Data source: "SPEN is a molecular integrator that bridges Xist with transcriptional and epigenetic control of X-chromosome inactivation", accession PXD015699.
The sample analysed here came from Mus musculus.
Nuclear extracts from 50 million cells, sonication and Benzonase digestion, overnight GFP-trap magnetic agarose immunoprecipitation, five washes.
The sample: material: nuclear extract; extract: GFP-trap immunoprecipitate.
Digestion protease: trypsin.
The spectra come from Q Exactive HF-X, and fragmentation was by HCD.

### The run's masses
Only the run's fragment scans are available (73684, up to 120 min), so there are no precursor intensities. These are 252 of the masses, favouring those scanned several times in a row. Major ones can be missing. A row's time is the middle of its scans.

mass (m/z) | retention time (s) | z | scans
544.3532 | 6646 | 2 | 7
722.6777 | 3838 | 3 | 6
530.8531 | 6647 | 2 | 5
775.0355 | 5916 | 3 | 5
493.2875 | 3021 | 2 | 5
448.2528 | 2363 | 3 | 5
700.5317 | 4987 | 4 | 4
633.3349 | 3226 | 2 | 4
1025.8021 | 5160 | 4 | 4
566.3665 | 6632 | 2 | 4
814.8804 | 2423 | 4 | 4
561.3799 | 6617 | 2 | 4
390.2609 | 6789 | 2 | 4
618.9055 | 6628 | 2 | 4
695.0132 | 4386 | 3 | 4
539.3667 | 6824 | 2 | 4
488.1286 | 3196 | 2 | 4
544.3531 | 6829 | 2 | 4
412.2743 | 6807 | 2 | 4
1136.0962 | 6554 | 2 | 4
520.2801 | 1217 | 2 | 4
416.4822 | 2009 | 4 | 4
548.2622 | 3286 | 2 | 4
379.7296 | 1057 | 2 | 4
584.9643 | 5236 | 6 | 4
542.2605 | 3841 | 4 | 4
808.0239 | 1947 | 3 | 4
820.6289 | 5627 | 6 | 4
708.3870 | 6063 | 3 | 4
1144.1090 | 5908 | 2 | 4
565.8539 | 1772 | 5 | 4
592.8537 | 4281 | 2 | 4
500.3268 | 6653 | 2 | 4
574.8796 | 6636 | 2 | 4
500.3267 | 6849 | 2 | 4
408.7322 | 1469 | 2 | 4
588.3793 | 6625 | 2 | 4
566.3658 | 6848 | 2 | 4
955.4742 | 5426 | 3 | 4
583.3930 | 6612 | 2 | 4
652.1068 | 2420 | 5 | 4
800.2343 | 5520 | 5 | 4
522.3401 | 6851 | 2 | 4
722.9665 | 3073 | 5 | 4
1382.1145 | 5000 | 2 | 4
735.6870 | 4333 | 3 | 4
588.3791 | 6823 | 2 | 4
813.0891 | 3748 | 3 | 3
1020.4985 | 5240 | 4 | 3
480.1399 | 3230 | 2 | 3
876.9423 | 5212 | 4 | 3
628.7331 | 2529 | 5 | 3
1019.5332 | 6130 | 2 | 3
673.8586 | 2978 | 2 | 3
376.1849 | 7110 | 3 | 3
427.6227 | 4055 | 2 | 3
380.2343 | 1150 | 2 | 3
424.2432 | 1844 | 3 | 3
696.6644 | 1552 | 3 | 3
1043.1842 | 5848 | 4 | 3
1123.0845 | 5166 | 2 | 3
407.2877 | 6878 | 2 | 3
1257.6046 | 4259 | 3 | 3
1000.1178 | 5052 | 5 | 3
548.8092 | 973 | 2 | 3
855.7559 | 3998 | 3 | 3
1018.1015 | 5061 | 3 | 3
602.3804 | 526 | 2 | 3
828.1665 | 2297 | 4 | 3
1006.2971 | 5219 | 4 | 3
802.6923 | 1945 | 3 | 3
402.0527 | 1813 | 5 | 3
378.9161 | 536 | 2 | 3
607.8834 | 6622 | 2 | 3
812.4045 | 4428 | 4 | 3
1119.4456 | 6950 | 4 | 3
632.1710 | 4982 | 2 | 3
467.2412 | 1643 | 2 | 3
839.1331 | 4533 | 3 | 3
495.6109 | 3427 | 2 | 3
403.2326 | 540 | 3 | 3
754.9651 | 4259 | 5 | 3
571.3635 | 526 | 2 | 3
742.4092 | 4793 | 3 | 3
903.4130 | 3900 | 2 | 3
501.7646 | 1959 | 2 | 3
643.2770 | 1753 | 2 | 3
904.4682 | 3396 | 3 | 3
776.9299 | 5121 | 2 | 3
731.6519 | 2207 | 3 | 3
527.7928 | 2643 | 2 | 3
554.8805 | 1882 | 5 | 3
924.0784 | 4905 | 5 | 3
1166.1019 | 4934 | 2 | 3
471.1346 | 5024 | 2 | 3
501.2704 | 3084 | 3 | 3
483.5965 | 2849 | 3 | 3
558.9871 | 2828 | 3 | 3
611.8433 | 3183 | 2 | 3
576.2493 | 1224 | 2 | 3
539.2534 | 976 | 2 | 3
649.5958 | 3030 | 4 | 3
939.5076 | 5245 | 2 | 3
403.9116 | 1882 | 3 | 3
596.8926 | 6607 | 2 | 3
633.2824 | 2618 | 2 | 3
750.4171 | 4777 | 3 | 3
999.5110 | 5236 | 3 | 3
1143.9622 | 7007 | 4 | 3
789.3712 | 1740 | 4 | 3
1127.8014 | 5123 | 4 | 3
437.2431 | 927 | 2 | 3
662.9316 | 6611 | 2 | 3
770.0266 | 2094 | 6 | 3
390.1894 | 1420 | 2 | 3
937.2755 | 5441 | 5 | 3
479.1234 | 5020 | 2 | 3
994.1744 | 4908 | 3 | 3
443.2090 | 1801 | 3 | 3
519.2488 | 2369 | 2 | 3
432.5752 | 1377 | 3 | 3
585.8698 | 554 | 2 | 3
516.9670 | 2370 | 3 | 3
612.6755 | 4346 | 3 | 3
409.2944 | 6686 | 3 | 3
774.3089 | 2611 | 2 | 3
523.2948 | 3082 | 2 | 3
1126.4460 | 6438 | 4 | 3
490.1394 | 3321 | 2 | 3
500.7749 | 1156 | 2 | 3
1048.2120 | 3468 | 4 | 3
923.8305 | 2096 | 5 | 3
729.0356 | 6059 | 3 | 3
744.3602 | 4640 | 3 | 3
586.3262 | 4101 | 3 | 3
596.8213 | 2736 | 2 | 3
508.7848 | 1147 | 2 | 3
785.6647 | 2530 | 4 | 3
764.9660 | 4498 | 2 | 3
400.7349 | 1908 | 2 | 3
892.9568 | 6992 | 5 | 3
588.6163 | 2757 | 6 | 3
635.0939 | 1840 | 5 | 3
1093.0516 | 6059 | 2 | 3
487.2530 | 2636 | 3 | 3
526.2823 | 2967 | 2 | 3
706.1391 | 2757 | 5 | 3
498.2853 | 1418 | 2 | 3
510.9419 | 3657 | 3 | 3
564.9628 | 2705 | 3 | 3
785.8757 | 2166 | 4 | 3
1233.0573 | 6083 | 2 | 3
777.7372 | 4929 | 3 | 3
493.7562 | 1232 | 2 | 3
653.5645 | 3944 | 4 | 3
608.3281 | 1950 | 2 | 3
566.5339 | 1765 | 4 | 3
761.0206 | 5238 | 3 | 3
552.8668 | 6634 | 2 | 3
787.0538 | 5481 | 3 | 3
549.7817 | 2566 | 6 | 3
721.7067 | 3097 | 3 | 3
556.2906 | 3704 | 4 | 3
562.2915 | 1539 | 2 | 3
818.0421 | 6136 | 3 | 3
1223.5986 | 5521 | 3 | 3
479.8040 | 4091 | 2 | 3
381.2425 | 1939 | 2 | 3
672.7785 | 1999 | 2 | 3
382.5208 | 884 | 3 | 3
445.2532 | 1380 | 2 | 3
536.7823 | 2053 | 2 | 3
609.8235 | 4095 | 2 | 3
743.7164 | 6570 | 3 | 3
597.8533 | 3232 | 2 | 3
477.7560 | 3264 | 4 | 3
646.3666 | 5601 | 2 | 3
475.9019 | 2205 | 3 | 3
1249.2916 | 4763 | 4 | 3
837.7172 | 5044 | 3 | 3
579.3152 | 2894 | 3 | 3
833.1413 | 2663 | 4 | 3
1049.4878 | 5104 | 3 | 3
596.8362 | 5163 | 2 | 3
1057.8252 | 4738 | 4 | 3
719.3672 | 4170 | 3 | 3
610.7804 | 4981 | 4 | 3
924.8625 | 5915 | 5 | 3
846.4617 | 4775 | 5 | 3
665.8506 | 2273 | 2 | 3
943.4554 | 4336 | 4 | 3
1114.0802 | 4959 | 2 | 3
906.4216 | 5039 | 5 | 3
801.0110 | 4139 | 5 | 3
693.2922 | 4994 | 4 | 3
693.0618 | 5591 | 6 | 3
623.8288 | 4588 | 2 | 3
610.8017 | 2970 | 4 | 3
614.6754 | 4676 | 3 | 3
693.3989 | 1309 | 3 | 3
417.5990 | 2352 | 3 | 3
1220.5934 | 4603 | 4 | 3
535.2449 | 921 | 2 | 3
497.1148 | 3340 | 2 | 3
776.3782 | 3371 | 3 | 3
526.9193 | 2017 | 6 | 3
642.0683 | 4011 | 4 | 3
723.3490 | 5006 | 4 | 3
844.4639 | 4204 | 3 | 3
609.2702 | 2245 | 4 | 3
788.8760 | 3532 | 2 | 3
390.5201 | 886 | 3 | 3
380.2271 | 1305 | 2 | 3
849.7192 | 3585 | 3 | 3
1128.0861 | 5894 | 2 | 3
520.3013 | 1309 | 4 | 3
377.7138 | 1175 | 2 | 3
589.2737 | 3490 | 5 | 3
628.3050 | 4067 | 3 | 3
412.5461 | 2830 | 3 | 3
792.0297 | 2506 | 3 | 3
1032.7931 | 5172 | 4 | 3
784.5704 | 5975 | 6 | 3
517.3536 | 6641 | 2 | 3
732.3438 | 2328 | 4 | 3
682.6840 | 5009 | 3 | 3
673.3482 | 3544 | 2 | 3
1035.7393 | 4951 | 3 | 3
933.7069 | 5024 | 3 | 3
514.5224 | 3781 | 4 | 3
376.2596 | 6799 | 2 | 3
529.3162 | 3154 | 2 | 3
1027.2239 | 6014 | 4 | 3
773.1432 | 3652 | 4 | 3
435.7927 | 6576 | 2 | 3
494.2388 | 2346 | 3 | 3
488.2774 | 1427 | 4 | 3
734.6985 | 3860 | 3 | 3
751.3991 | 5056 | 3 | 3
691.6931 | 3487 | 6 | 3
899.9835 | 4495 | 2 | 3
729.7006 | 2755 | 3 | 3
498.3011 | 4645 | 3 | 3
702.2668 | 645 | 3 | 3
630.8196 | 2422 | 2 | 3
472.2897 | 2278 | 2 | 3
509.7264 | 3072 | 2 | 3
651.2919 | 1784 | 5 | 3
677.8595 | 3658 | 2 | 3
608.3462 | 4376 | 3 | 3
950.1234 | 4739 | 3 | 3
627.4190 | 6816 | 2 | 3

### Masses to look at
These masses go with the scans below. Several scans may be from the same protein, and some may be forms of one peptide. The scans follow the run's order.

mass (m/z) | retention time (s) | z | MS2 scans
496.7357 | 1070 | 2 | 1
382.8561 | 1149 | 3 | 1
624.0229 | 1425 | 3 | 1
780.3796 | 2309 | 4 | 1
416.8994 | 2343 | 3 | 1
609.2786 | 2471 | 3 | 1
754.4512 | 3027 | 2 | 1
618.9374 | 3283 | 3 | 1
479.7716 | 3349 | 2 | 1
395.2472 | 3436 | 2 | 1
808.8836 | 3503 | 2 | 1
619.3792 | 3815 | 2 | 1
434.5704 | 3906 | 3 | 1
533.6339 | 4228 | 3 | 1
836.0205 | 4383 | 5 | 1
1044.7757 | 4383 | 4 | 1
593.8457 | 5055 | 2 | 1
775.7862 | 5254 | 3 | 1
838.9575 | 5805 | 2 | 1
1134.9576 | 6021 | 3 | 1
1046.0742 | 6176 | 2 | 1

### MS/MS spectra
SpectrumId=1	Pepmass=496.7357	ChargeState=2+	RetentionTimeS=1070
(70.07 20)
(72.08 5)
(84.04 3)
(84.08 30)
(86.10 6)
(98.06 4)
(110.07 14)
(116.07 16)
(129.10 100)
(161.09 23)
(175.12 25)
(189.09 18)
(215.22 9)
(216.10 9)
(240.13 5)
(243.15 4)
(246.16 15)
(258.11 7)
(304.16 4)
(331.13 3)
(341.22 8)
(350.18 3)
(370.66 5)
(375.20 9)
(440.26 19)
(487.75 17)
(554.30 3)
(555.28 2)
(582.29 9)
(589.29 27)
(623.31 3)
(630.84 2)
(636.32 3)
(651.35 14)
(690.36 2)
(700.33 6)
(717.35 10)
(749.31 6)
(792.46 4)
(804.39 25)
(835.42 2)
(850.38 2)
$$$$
Ion assignments: 175.12 y(1)+ +R, 246.16 y(2)+ +A, 375.20 y(3)+ +E, 589.29 y(5)+ +DV, 717.35 y(6)+ +Q, 804.39 y(7)+ +S, 189.09 b(2)+ +ST, 700.33 y(6)-NH3+, 350.18 y(6)-H2O++, 258.11 b(3)-H2O+, 161.09 a(2)+, 331.13 int. SQD, 72.08 imm V, 84.04 imm E-H2O
Possible peptides:
1) STSQDVEAR	very high, 99%
Source protein: WD repeat-containing protein 75 (Wdr75, Q3U821)

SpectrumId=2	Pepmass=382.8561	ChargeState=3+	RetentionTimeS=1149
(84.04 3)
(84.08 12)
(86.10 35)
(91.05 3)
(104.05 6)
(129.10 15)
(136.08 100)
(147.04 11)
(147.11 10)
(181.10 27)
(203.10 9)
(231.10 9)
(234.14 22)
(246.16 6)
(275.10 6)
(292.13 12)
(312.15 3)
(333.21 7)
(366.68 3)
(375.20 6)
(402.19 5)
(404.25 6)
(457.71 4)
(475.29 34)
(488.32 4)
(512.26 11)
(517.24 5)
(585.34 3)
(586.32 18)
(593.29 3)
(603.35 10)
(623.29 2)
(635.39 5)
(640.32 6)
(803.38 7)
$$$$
Ion assignments: 246.16 y(2)+ +AR, 375.20 y(3)+ +E, 512.26 y(4)+ +H, 640.32 y(5)+ +Q, 803.38 y(6)+ +Y, 402.19 y(6)++, 517.24 y(8)++ +TE, 623.29 y(5)-NH3+, 312.15 y(5)-NH3++, 457.71 y(7)-H2O++, 203.10 int. TE-CO, 231.10 int. TE, 84.04 imm E-H2O, 86.10 imm L/I, 136.08 imm Y
Possible peptides:
1) ITEYQHEAR	very high, 99%
Source protein: Integrator complex subunit 13 (IntS13, Q8QZV7)
Probable co-eluting peptide: YQAAVSK, 2+, precursor 383.71. Ions: 147.11 y(1)+, 234.14 y(2)+, 292.13 b(2)+, 333.21 y(3)+, 404.25 y(4)+, 475.29 y(5)+, 603.35 y(6)+

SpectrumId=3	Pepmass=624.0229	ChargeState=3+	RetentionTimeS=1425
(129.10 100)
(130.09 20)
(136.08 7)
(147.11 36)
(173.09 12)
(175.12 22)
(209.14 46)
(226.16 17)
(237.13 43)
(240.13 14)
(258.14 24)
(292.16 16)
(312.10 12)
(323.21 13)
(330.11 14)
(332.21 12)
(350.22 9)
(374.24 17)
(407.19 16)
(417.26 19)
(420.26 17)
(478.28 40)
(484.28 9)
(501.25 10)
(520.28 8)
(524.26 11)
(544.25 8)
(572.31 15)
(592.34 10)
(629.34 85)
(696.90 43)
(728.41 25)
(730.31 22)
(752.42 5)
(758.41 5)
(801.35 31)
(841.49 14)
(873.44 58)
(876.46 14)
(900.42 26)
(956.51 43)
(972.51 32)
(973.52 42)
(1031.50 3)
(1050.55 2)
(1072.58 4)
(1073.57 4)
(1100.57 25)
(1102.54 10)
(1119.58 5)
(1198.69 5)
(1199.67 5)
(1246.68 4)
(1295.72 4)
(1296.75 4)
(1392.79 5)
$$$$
Ion assignments: 147.11 y(1)+ +K, 973.52 y(9)+, 1198.69 y(11)+ +PK, 1295.72 y(12)+ +P, 1392.79 y(13)+ +P, 696.90 y(13)++, 237.13 b(2)+ +HV, 350.22 b(3)+ +L, 478.28 b(4)+ +Q, 129.10 y(1)-H2O+, 130.09 y(1)-NH3+, 758.41 y(7)-NH3+, 956.51 y(9)-NH3+, 332.21 b(3)-H2O+, 752.42 b(7)-NH3+, 209.14 a(2)+, 292.16 int. PPP, 323.21 int. PPK, 420.26 int. PPPK
Possible peptides:
1) HVLQPPPKPTQPTSSKK	very high, 99%
Source protein: Integrator complex subunit 9 (Ints9, Q8K114)

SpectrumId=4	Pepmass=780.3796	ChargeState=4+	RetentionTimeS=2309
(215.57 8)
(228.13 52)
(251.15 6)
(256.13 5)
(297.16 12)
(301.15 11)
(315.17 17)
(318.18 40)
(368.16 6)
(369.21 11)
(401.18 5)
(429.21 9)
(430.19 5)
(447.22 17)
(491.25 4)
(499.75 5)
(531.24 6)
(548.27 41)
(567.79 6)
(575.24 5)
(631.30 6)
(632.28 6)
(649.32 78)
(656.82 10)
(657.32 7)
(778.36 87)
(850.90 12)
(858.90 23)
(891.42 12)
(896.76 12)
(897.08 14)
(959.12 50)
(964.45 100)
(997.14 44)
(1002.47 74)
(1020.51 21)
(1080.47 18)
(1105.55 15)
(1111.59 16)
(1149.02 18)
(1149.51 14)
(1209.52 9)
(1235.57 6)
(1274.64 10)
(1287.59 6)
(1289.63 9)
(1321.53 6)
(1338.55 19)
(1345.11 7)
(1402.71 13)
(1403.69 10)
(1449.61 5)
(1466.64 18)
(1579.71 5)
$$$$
Ion assignments: 318.18 y(3)+ +NGK, 447.22 y(4)+ +E, 548.27 y(5)+ +T, 649.32 y(6)+ +T, 778.36 y(7)+ +E, 1080.47 y(10)+ +NGM, 1338.55 y(12)+ +EE, 1466.64 y(13)+ +K, 858.90 y(15)++ +HL, 964.45 y(25)+++, 1002.47 y(26)+++ +N, 228.13 b(2)+ +LN, 315.17 b(3)+ +S, 499.75 b(9)++, 1111.59 b(10)+ +L, 1402.71 b(12)+ +YQ, 1105.55 b(19)++, 301.15 y(3)-NH3+, 429.21 y(4)-H2O+, 430.19 y(4)-NH3+, 531.24 y(5)-NH3+, 631.30 y(6)-H2O+, 632.28 y(6)-NH3+, 1321.53 y(12)-NH3+, 1449.61 y(13)-NH3+, 1287.59 y(22)-NH3++, 297.16 b(3)-H2O+, 251.15 int. HL
Possible peptides:
1) LNSVNNRAELYQHLKEENGMETTENGK	very high, 99%
Source protein: a variant or close relative of Integrator complex subunit 13 (IntS13, Q8QZV7)

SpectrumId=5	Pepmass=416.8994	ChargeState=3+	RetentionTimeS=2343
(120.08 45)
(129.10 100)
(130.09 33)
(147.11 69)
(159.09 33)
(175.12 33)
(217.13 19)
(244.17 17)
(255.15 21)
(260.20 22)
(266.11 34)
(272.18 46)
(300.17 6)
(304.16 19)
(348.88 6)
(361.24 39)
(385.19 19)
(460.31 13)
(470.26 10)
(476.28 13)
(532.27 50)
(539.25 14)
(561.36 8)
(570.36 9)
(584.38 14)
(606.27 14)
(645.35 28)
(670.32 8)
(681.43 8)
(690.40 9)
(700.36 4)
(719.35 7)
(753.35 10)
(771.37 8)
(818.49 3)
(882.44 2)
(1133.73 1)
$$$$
Ion assignments: 147.11 y(1)+ +K, 260.20 y(2)+ +L, 361.24 y(3)+ +T, 460.31 y(4)+ +V, 561.36 y(5)+ +T, 690.40 y(6)+ +E, 818.49 y(7)+ +K, 129.10 y(1)-H2O+, 130.09 y(1)-NH3+, 272.18 y(5)-H2O++, 266.11 b(3)-H2O+, 670.32 b(6)-H2O+, 771.37 b(7)-H2O+, 120.08 imm F
Possible peptides:
1) EGPFKETVTLK	very high, 99%
Source protein: Integrator complex subunit 13 (IntS13, Q8QZV7)

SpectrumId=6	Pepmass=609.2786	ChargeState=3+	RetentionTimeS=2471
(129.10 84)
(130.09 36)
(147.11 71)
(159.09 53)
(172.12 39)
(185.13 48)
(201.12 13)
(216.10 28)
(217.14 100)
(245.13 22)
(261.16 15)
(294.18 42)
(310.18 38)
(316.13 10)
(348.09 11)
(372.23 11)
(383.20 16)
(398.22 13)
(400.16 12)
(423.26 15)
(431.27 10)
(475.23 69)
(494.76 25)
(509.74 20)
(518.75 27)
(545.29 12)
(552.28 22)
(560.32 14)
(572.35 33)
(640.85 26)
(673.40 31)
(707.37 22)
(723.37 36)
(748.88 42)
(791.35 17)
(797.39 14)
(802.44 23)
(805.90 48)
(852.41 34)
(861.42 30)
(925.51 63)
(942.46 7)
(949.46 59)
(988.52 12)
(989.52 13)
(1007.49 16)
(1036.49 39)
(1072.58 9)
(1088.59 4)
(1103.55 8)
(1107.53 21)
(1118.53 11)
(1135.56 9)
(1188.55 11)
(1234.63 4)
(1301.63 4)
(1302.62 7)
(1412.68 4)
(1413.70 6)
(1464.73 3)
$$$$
Ion assignments: 147.11 y(1)+ +K, 261.16 y(2)+ +N, 398.22 y(3)+ +H, 1007.49 y(8)+, 1135.56 y(9)+ +Q, 1234.63 y(10)+ +V, 791.35 y(13)++ +EDC, 245.13 b(2)+ +ML, 129.10 y(1)-H2O+, 130.09 y(1)-NH3+, 861.42 y(7)-NH3+, 1118.53 y(9)-NH3+, 217.14 a(2)+, 348.09 int. EDC
Possible peptides:
1) MLEDCVQETIHEHNK	very high, 99%
Source protein: Integrator complex subunit 13 (IntS13, Q8QZV7)

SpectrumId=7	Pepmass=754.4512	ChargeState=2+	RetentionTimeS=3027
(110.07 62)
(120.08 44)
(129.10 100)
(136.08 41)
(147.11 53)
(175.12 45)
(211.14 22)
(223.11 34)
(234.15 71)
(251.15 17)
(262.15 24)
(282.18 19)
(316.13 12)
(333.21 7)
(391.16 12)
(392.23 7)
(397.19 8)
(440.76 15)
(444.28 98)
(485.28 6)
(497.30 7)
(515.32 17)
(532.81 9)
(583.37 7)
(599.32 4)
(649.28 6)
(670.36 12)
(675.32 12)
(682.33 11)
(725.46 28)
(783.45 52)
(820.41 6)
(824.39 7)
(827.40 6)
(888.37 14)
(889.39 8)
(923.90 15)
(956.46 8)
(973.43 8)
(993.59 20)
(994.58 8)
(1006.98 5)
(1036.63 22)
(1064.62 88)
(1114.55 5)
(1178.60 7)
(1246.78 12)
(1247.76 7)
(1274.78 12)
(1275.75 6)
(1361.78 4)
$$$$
Ion assignments: 147.11 y(1)+ +K, 234.15 y(2)+ +S, 444.28 y(4)+ +PI, 515.32 y(5)+ +A, 725.46 y(7)+ +PL, 670.36 b(6)+, 783.45 b(7)+ +I, 392.23 b(7)++, 440.76 b(8)++ +P, 993.59 b(9)+ +L, 497.30 b(9)++, 1064.62 b(10)+ +A, 532.81 b(10)++, 1274.78 b(12)+ +PI, 1361.78 b(13)+ +S, 129.10 y(1)-H2O+, 1036.63 a(10)+, 211.14 int. IP, 282.18 int. PLA
Possible peptides:
1) NRTQGIIPLAPISK	very high, 99%
Source protein: Integrator complex subunit 13 (IntS13, Q8QZV7)

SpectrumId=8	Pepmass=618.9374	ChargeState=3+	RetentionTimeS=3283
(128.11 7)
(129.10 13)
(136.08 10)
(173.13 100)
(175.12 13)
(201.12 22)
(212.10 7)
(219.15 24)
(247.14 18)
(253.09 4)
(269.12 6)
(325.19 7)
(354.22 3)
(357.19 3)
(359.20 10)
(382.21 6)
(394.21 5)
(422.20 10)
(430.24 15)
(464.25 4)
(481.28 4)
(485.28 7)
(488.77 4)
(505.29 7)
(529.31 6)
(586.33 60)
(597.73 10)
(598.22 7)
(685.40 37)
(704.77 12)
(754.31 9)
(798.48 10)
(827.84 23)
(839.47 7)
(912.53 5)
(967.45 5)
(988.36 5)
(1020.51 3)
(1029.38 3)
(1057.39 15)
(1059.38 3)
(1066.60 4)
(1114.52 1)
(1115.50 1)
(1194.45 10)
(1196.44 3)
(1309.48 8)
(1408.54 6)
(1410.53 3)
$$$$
Ion assignments: 175.12 y(1)+ +R, 1057.39 y(9)+, 1194.45 y(10)+ +H, 597.73 y(10)++, 1309.48 y(11)+ +D, 1408.54 y(12)+ +V, 704.77 y(12)++, 754.31 y(13)++ +V, 827.84 y(14)++ +F, 201.12 b(2)+ +TV, 173.13 a(2)+, 219.15 int. VF-CO, 247.14 int. VF, 253.09 int. DH, 136.08 imm Y
Possible peptides:
1) TVFVVDHCPYM(+15.99)AE(-18.01)SCR	very low, 20%
2) TVFVVDHCPYM(+15.99)AES(-18.01)CR	very low, 15%
3) other	moderate, 65%
The peaks do not settle the modification site.
Source protein: Integrator complex subunit 13 (IntS13, Q8QZV7), if the peptide is right

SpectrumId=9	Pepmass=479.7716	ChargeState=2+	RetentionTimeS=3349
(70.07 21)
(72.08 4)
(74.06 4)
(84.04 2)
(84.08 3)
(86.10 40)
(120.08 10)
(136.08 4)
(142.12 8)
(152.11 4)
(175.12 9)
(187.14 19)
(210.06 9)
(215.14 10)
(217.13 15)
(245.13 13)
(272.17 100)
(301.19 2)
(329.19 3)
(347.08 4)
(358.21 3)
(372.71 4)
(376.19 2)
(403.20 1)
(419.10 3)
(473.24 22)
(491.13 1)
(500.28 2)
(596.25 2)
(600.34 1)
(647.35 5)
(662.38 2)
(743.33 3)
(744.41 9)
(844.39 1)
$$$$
Ion assignments: 175.12 y(1)+ +R, 272.17 y(2)+ +P, 500.28 y(4)+ +LD, 647.35 y(5)+ +F, 744.41 y(6)+ +P, 372.71 y(6)++, 215.14 b(2)+ +LT, 187.14 a(2)+, 217.13 int. PF-CO, 245.13 int. PF, 358.21 int. PFL, 376.19 int. FLD, 473.24 int. PFLD, 70.07 imm P, 74.06 imm T, 86.10 imm L/I, 120.08 imm F
Possible peptides:
1) LTPFLDPR	very high, 98%
Source protein: Integrator complex subunit 13 (IntS13, Q8QZV7)

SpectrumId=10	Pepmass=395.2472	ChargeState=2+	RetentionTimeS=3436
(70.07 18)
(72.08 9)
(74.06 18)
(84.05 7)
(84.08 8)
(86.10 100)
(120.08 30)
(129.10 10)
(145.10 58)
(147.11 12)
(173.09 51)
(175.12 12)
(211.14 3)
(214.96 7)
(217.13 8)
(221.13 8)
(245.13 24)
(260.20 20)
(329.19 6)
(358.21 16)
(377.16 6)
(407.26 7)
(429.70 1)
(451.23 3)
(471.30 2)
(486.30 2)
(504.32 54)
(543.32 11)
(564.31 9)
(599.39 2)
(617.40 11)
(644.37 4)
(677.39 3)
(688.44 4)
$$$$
Ion assignments: 147.11 y(1)+ +K, 260.20 y(2)+ +L, 407.26 y(3)+ +F, 504.32 y(4)+ +P, 617.40 y(5)+ +I, 688.44 y(6)+ +A, 173.09 b(2)+ +TA, 129.10 y(1)-H2O+, 74.06 a(1)+, 145.10 a(2)+, 211.14 int. IP, 217.13 int. PF-CO, 245.13 int. PF, 358.21 int. IPF, 471.30 int. IPFL, 70.07 imm P, 84.08 imm K-NH3, 86.10 imm L/I, 120.08 imm F
Possible peptides:
1) TAIPFLK	very high, 99%
Source protein: Integrator complex subunit 13 (IntS13, Q8QZV7)

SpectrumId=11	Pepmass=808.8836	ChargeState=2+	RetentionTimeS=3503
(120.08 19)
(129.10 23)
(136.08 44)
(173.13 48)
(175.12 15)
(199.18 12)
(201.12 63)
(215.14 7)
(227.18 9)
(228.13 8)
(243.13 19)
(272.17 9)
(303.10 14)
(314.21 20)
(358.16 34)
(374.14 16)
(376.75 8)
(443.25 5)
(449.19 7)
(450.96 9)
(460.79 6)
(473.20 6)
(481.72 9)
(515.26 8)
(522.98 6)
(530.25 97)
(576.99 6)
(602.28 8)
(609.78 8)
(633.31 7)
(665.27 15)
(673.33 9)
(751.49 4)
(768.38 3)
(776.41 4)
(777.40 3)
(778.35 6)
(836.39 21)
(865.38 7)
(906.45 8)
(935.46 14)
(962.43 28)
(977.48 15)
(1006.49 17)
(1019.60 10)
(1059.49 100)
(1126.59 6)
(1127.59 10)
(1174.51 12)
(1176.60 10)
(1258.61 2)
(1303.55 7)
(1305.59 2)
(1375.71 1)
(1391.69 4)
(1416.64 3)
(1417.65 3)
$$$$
Ion assignments: 175.12 y(1)+ +R, 449.19 y(5)+, 665.27 y(7)+ +SE, 778.35 y(8)+ +I, 865.38 y(9)+ +S, 962.43 y(10)+ +P, 481.72 y(10)++, 1059.49 y(11)+ +P, 530.25 y(11)++, 1174.51 y(12)+ +D, 1303.55 y(13)+ +E, 1416.64 y(14)+ +L, 201.12 b(2)+ +SI, 314.21 b(3)+ +L, 443.25 b(4)+ +E, 473.20 y(10)-NH3++, 173.13 a(2)+, 199.18 int. IL-CO, 215.14 int. LE-CO, 227.18 int. IL, 243.13 int. LE, 358.16 int. LED, 1417.65 y(14)+ M+1
Possible peptides:
1) SILEDPPSISEGCGGR	very high, 99%
Source protein: Integrator complex subunit 13 (IntS13, Q8QZV7)

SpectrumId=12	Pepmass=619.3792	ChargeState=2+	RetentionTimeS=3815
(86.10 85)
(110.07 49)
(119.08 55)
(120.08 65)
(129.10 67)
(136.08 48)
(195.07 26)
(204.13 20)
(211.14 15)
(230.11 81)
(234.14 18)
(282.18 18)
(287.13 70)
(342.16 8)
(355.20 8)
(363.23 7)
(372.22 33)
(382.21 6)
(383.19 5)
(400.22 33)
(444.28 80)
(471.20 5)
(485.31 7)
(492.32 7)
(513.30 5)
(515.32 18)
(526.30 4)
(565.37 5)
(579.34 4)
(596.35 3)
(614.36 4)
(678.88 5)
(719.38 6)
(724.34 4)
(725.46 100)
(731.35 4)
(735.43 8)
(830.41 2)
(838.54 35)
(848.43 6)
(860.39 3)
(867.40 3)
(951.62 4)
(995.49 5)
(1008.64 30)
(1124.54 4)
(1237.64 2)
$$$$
Compared with scan 7, this peptide measures about 270.14 Da lighter. Recurring here: scan 7's y(2)+, y(4)+, y(5)+ and y(7)+. Shifted by that mass: that scan's b(6)+ to 400.22 (b(4)+ here), b(7)+ to 513.30 (b(5)+ here).
Ion assignments: 234.14 y(2)+ +SK, 444.28 y(4)+ +PI, 515.32 y(5)+ +A, 725.46 y(7)+ +PL, 363.23 y(7)++, 838.54 y(8)+ +I, 951.62 y(9)+ +I, 1008.64 y(10)+ +G, 230.11 b(2)+ +TQ, 287.13 b(3)+ +G, 400.22 b(4)+ +I, 513.30 b(5)+ +I, 129.10 y(1)-H2O+, 382.21 b(4)-H2O+, 383.19 b(4)-NH3+, 372.22 a(4)+, 485.31 a(5)+, 211.14 int. IP, 282.18 int. PLA, 492.32 int. PLAPI, 86.10 imm L/I
Possible peptides:
1) TQGIIPLAPISK	very high, 99%
Source protein: Integrator complex subunit 13 (IntS13, Q8QZV7)

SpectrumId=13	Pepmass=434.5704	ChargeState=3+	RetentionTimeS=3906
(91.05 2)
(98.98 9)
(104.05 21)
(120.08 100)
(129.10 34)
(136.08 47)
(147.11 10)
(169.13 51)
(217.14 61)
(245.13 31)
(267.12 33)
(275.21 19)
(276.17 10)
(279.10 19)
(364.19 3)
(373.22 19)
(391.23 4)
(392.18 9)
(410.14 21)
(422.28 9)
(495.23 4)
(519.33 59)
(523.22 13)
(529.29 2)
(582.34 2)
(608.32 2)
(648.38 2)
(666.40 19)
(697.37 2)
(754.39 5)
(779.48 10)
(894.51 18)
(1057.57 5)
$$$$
Ion assignments: 147.11 y(1)+ +K, 275.21 y(2)+ +K, 422.28 y(3)+ +F, 519.33 y(4)+ +P, 666.40 y(5)+ +F, 779.48 y(6)+ +I, 894.51 y(7)+ +D, 1057.57 y(8)+ +Y, 529.29 y(8)++, 245.13 b(2)+ +IM, 523.22 b(4)+ +YD, 129.10 y(1)-H2O+, 217.14 a(2)+, 495.23 a(4)+, 276.17 int. FK, 279.10 int. YD, 373.22 int. PFK, 392.18 int. YDI, 410.14 int. MYD, 104.05 imm M, 120.08 imm F, 136.08 imm Y
Possible peptides:
1) IMYDIFPFKK	very high, 99%
Source protein: Integrator complex subunit 13 (IntS13, Q8QZV7)

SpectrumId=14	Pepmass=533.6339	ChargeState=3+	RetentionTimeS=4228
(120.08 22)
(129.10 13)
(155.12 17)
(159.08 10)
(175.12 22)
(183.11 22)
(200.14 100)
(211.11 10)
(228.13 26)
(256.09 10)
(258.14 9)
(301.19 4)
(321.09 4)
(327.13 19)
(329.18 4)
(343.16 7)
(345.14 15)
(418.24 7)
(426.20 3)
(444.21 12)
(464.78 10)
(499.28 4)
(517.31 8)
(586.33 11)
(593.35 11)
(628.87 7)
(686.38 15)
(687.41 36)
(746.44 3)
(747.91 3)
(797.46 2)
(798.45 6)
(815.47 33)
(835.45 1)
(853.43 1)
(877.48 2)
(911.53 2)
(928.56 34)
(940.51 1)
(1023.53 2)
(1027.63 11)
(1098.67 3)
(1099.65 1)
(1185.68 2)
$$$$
Ion assignments: 175.12 y(1)+ +R, 418.24 y(3)+ +KD, 517.31 y(4)+ +V, 687.41 y(6)+ +GL, 815.47 y(7)+ +Q, 928.56 y(8)+ +I, 464.78 y(8)++, 1027.63 y(9)+ +V, 1098.67 y(10)+ +A, 593.35 y(11)++ +S, 628.87 y(12)++ +A, 686.38 y(13)++ +D, 228.13 b(2)+ +NL, 343.16 b(3)+ +D, 797.46 y(7)-H2O+, 798.45 y(7)-NH3+, 911.53 y(8)-NH3+, 211.11 b(2)-NH3+, 200.14 a(2)+, 159.08 int. AS, 258.14 int. SAV, 329.18 int. ASAV, 345.14 int. DASA
Possible peptides:
1) NLDASAVIQGLVKDR	very high, 99%
Source protein: WD repeat-containing protein 75 (Wdr75, Q3U821)

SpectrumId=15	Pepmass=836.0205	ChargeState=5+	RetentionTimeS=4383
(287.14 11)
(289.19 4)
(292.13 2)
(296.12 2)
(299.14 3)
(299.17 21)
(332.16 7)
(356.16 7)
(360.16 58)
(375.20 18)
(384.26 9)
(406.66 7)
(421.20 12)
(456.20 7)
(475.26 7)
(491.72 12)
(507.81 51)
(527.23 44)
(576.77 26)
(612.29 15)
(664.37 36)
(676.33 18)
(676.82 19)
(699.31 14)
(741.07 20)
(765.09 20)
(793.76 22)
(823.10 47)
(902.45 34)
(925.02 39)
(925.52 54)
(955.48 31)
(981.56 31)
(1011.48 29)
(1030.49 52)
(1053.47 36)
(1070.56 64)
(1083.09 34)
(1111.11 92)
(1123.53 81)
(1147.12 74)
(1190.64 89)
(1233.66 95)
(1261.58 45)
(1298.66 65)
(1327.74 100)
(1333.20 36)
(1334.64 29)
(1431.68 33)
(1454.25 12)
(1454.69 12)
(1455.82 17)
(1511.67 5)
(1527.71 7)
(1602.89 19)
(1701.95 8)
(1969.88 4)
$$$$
Ion assignments: 507.81 y(8)++, 1327.74 y(11)+ +PSE, 664.37 y(11)++, 1455.82 y(12)+ +K, 1602.89 y(13)+ +F, 1701.95 y(14)+ +V, 925.02 y(15)++ +F, 981.56 y(16)++ +L, 1111.11 y(19)++ +GSD, 741.07 y(19)+++, 793.76 y(21)+++ +SA, 1233.66 y(22)++ +S, 1333.20 y(24)++ +AQ, 360.16 b(3)+ +VME, 1511.67 b(14)+, 332.16 a(3)+, 287.14 int. AQS, 299.17 int. VAQ, 699.31 int. PYSDHV, 925.52 y(15)++ M+1
Possible peptides:
1) VMEPDPYSDHVAAVAQSSAGSDLFVFKPSEPRPLYIQK	high, 90%
Source protein: WD repeat-containing protein 75 (Wdr75, Q3U821)

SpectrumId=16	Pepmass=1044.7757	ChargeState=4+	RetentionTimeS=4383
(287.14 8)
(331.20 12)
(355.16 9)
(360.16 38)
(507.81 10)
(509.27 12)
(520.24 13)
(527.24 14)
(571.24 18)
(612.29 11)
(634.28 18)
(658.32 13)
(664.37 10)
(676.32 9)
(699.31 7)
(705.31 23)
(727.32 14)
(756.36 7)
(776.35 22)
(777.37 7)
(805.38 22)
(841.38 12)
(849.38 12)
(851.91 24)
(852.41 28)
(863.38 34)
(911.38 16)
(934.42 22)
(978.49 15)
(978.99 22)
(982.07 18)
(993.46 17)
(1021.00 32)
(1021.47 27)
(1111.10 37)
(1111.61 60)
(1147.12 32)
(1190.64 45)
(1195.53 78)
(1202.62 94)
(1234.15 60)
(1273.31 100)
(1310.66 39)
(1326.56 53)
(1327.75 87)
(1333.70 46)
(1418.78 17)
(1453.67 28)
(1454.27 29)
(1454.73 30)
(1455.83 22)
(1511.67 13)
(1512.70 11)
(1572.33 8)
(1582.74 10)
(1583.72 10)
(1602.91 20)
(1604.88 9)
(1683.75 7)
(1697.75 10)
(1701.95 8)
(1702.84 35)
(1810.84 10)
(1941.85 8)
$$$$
Same neutral mass as scan 15, in a different charge state and at about the same time. The peaks in common include scan 15's b(14)+, y(8)++, y(11)+, y(11)++, y(12)+, y(13)+, y(14)+ and y(19)++.
Ion assignments: 507.81 y(8)++, 1327.75 y(11)+ +PSE, 664.37 y(11)++, 1455.83 y(12)+ +K, 1602.91 y(13)+ +F, 1701.95 y(14)+ +V, 1111.10 y(19)++, 360.16 b(3)+ +VME, 1511.67 b(14)+, 1582.74 b(15)+ +A, 934.42 b(18)-NH3++, 1111.61 y(19)++ M+1
Possible peptides:
1) VMEPDPYSDHVAAVAQSSAGSDLFVFKPSEPRPLYIQK	low, 60%
2) other	low, 40%
Source protein: WD repeat-containing protein 75 (Wdr75, Q3U821), if the peptide is right

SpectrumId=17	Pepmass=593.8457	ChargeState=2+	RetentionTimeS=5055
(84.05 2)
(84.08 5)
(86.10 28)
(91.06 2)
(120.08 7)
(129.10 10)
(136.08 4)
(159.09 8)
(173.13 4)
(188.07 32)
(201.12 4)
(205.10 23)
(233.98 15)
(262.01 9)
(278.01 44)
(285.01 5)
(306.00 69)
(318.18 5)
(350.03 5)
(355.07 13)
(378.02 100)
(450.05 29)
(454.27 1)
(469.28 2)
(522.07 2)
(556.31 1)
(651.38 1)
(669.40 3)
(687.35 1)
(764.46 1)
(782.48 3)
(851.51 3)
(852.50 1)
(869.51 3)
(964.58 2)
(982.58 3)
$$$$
Ion assignments: 205.10 y(1)+ +W, 318.18 y(2)+ +L, 469.28 b(5)+, 556.31 b(6)+ +S, 669.40 b(7)+ +L, 782.48 b(8)+ +L, 869.51 b(9)+ +S, 982.58 b(10)+ +L, 651.38 b(7)-H2O+, 764.46 b(8)-H2O+, 851.51 b(9)-H2O+, 964.58 b(10)-H2O+, 84.08 imm K-NH3, 86.10 imm L/I, 159.09 imm W
Possible peptides:
1) SKGPVSLLSLW	high, 95%
Source protein: Integrator complex subunit 13 (IntS13, Q8QZV7)

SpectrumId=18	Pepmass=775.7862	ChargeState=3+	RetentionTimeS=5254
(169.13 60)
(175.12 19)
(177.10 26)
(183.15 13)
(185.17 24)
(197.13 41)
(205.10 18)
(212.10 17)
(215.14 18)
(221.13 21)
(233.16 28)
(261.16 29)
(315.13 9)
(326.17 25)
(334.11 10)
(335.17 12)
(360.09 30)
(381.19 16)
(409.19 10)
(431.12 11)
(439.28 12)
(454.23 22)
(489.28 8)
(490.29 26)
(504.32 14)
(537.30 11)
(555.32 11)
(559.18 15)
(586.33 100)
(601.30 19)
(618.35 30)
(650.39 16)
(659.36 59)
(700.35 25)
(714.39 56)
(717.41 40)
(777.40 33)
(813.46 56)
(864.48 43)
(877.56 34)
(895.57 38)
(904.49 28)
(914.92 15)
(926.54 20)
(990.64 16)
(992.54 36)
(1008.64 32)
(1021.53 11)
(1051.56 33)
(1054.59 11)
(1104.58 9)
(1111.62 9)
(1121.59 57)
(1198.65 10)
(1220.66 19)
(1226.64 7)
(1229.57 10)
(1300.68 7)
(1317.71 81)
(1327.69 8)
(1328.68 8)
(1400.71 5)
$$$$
Ion assignments: 490.29 y(4)+, 618.35 y(5)+ +Q, 717.41 y(6)+ +V, 864.48 y(7)+ +F, 992.54 y(8)+ +Q, 1121.59 y(9)+ +E, 1220.66 y(10)+ +V, 1317.71 y(11)+ +P, 659.36 y(11)++, 895.57 b(9)+, 1008.64 b(10)+ +I, 1300.68 y(11)-NH3+, 877.56 b(9)-H2O+, 439.28 b(9)-H2O++, 990.64 b(10)-H2O+, 185.17 a(2)+, 326.17 int. PVE, 454.23 int. PVEQ, 555.32 int. PLLSGS
Possible peptides:
1) VLKPLLSGSIPVEQFVQTLEK	high, 90%
Source protein: Integrator complex subunit 9 (Ints9, Q8K114)

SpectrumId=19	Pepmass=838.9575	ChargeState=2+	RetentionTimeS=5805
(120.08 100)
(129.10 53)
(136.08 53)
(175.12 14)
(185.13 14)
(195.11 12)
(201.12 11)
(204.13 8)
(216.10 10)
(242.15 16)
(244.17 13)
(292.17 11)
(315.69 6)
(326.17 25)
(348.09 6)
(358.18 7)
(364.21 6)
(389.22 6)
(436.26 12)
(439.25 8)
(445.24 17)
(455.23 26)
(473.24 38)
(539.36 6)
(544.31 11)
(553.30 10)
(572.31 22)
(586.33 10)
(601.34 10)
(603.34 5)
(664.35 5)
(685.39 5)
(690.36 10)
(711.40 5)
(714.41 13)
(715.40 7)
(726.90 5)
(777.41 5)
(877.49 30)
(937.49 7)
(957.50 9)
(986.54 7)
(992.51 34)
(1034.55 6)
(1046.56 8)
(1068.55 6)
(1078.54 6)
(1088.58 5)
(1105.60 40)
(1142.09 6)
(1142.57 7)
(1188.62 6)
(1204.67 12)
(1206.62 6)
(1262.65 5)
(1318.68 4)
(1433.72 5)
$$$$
Ion assignments: 244.17 y(2)+ +PK, 601.34 y(5)+ +NRS, 877.49 y(7)+ +YI, 439.25 y(7)++, 992.51 y(8)+ +D, 1105.60 y(9)+ +L, 553.30 y(9)++, 1204.67 y(10)+ +V, 726.90 y(12)++ +TF, 326.17 b(3)+ +(-17.03)-QLT, 473.24 b(4)+ +F, 572.31 b(5)+ +V, 685.39 b(6)+ +L, 129.10 y(1)-H2O+, 1088.58 y(9)-NH3+, 455.23 b(4)-H2O+, 445.24 a(4)+, 544.31 a(5)+, 120.08 imm F, 136.08 imm Y
Possible peptides:
1) (-17.03)-QLTFVLDYINRSPK	very high, 99%
Source protein: WD repeat-containing protein 75 (Wdr75, Q3U821)

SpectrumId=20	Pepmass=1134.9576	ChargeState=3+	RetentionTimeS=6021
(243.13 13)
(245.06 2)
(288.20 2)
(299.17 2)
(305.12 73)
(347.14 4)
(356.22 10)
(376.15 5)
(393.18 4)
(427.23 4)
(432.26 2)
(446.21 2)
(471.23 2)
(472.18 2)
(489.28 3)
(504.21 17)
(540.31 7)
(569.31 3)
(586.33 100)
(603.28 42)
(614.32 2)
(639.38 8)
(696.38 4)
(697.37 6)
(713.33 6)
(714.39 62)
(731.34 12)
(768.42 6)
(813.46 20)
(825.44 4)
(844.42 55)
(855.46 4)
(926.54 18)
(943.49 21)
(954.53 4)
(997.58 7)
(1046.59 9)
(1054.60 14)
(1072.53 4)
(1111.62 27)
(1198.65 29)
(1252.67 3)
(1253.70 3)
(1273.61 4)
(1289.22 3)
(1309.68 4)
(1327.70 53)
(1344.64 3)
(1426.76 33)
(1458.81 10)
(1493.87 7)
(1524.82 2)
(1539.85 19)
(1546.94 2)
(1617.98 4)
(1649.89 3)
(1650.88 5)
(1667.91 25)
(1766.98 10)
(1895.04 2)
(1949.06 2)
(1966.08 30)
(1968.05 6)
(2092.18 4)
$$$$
Ion assignments: 1493.87 y(15)+, 2092.18 y(20)+, 1046.59 y(20)++, 1253.70 y(24)++, 1289.22 y(25)++ +A, 1458.81 y(28)++ +PEL, 243.13 b(2)+ +IE, 356.22 b(3)+ +I
Possible peptides:
1) IEIMPELADSLVPMEIKPGISLATVSAVLHTK	low, 60%
2) other	low, 40%
Source protein: Integrator complex subunit 9 (Ints9, Q8K114), if the peptide is right

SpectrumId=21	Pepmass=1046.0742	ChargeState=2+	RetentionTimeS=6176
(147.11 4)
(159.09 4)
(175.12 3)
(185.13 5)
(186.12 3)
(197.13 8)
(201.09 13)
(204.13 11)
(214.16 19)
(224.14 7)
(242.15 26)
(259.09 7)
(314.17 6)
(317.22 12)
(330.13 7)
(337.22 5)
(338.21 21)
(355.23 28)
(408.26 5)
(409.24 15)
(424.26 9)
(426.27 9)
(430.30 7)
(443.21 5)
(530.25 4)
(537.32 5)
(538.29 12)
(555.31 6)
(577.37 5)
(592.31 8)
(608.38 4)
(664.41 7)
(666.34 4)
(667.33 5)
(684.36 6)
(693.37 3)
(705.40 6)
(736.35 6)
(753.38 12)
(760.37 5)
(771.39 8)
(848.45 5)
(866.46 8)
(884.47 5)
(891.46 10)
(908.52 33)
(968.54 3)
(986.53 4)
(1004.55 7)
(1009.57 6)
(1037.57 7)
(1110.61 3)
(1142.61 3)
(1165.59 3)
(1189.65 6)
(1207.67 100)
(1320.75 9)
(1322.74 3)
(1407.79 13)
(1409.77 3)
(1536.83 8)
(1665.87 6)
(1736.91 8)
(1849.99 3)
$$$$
Ion assignments: 147.11 y(1)+ +K, 204.13 y(2)+ +G, 317.22 y(3)+ +L, 430.30 y(4)+ +I, 577.37 y(5)+ +F, 664.41 y(6)+ +S, 908.52 y(8)+ +PF, 1009.57 y(9)+ +T, 1207.67 y(11)+ +PT, 1320.75 y(12)+ +L, 1407.79 y(13)+ +S, 1536.83 y(14)+ +E, 1665.87 y(15)+ +E, 1736.91 y(16)+ +A, 1849.99 y(17)+ +L, 242.15 b(2)+ +QL, 355.23 b(3)+ +L, 426.27 b(4)+ +A, 555.31 b(5)+ +E, 684.36 b(6)+ +E, 771.39 b(7)+ +S, 884.47 b(8)+ +L, 186.12 y(2)-H2O+, 1189.65 y(11)-H2O+, 224.14 b(2)-H2O+, 337.22 b(3)-H2O+, 338.21 b(3)-NH3+, 408.26 b(4)-H2O+, 409.24 b(4)-NH3+, 538.29 b(5)-NH3+, 666.34 b(6)-H2O+, 667.33 b(6)-NH3+, 753.38 b(7)-H2O+, 866.46 b(8)-H2O+, 214.16 a(2)+, 1037.57 precursor-NH3++, 185.13 int. LA, 201.09 int. AE, 259.09 int. EE, 314.17 int. LAE, 330.13 int. AEE, 443.21 int. LAEE, 592.31 int. PFSFI, 705.40 int. PFSFIL
Possible peptides:
1) QLLAEESLPTTPFSFILGK	very high, 99%
Source protein: WD repeat-containing protein 75 (Wdr75, Q3U821)

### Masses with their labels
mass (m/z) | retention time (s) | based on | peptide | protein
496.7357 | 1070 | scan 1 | STSQDVEAR | Wdr75
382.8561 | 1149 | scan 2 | ITEYQHEAR | IntS13
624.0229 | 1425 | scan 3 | HVLQPPPKPTQPTSSKK | Ints9
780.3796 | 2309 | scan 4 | LNSVNNRAELYQHLKEENGMETTENGK | a variant or close relative of IntS13
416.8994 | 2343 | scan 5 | EGPFKETVTLK | IntS13
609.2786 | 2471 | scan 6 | MLEDCVQETIHEHNK | IntS13
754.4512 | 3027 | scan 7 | NRTQGIIPLAPISK | IntS13
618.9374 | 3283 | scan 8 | TVFVVDHCPYM(+15.99)AE(-18.01)SCR (only a guess) | IntS13, if the peptide is right
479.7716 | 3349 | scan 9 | LTPFLDPR | IntS13
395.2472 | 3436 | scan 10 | TAIPFLK | IntS13
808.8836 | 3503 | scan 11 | SILEDPPSISEGCGGR | IntS13
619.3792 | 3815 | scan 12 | TQGIIPLAPISK | IntS13
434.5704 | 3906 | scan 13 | IMYDIFPFKK | IntS13
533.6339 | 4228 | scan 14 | NLDASAVIQGLVKDR | Wdr75
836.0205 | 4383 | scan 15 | VMEPDPYSDHVAAVAQSSAGSDLFVFKPSEPRPLYIQK | Wdr75
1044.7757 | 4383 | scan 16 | VMEPDPYSDHVAAVAQSSAGSDLFVFKPSEPRPLYIQK (uncertain) | Wdr75, if the peptide is right
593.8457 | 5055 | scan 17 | SKGPVSLLSLW | IntS13
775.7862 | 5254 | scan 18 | VLKPLLSGSIPVEQFVQTLEK | Ints9
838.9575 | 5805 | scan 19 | (-17.03)-QLTFVLDYINRSPK | Wdr75
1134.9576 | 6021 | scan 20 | IEIMPELADSLVPMEIKPGISLATVSAVLHTK (uncertain) | Ints9, if the peptide is right
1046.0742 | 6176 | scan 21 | QLLAEESLPTTPFSFILGK | Wdr75

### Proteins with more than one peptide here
- Scans 1, 14, 15, 19 and 21: 5 peptides of WD repeat-containing protein 75 (Wdr75, Q3U821). These scans cover residues 136-158, 319-333, 584-621 and 682-700 of its 830 residues. Scan 16 may belong here too.
- Scans 2, 4, 5, 6, 7, 9, 10, 11, 12, 13 and 17: 11 peptides of Integrator complex subunit 13 (IntS13, Q8QZV7) or of its close relatives. Scan 8 may belong here too.
- Scans 3 and 18: 2 peptides of Integrator complex subunit 9 (Ints9, Q8K114). These scans cover residues 551-567 and 580-600 of its 658 residues. Scan 20 may belong here too.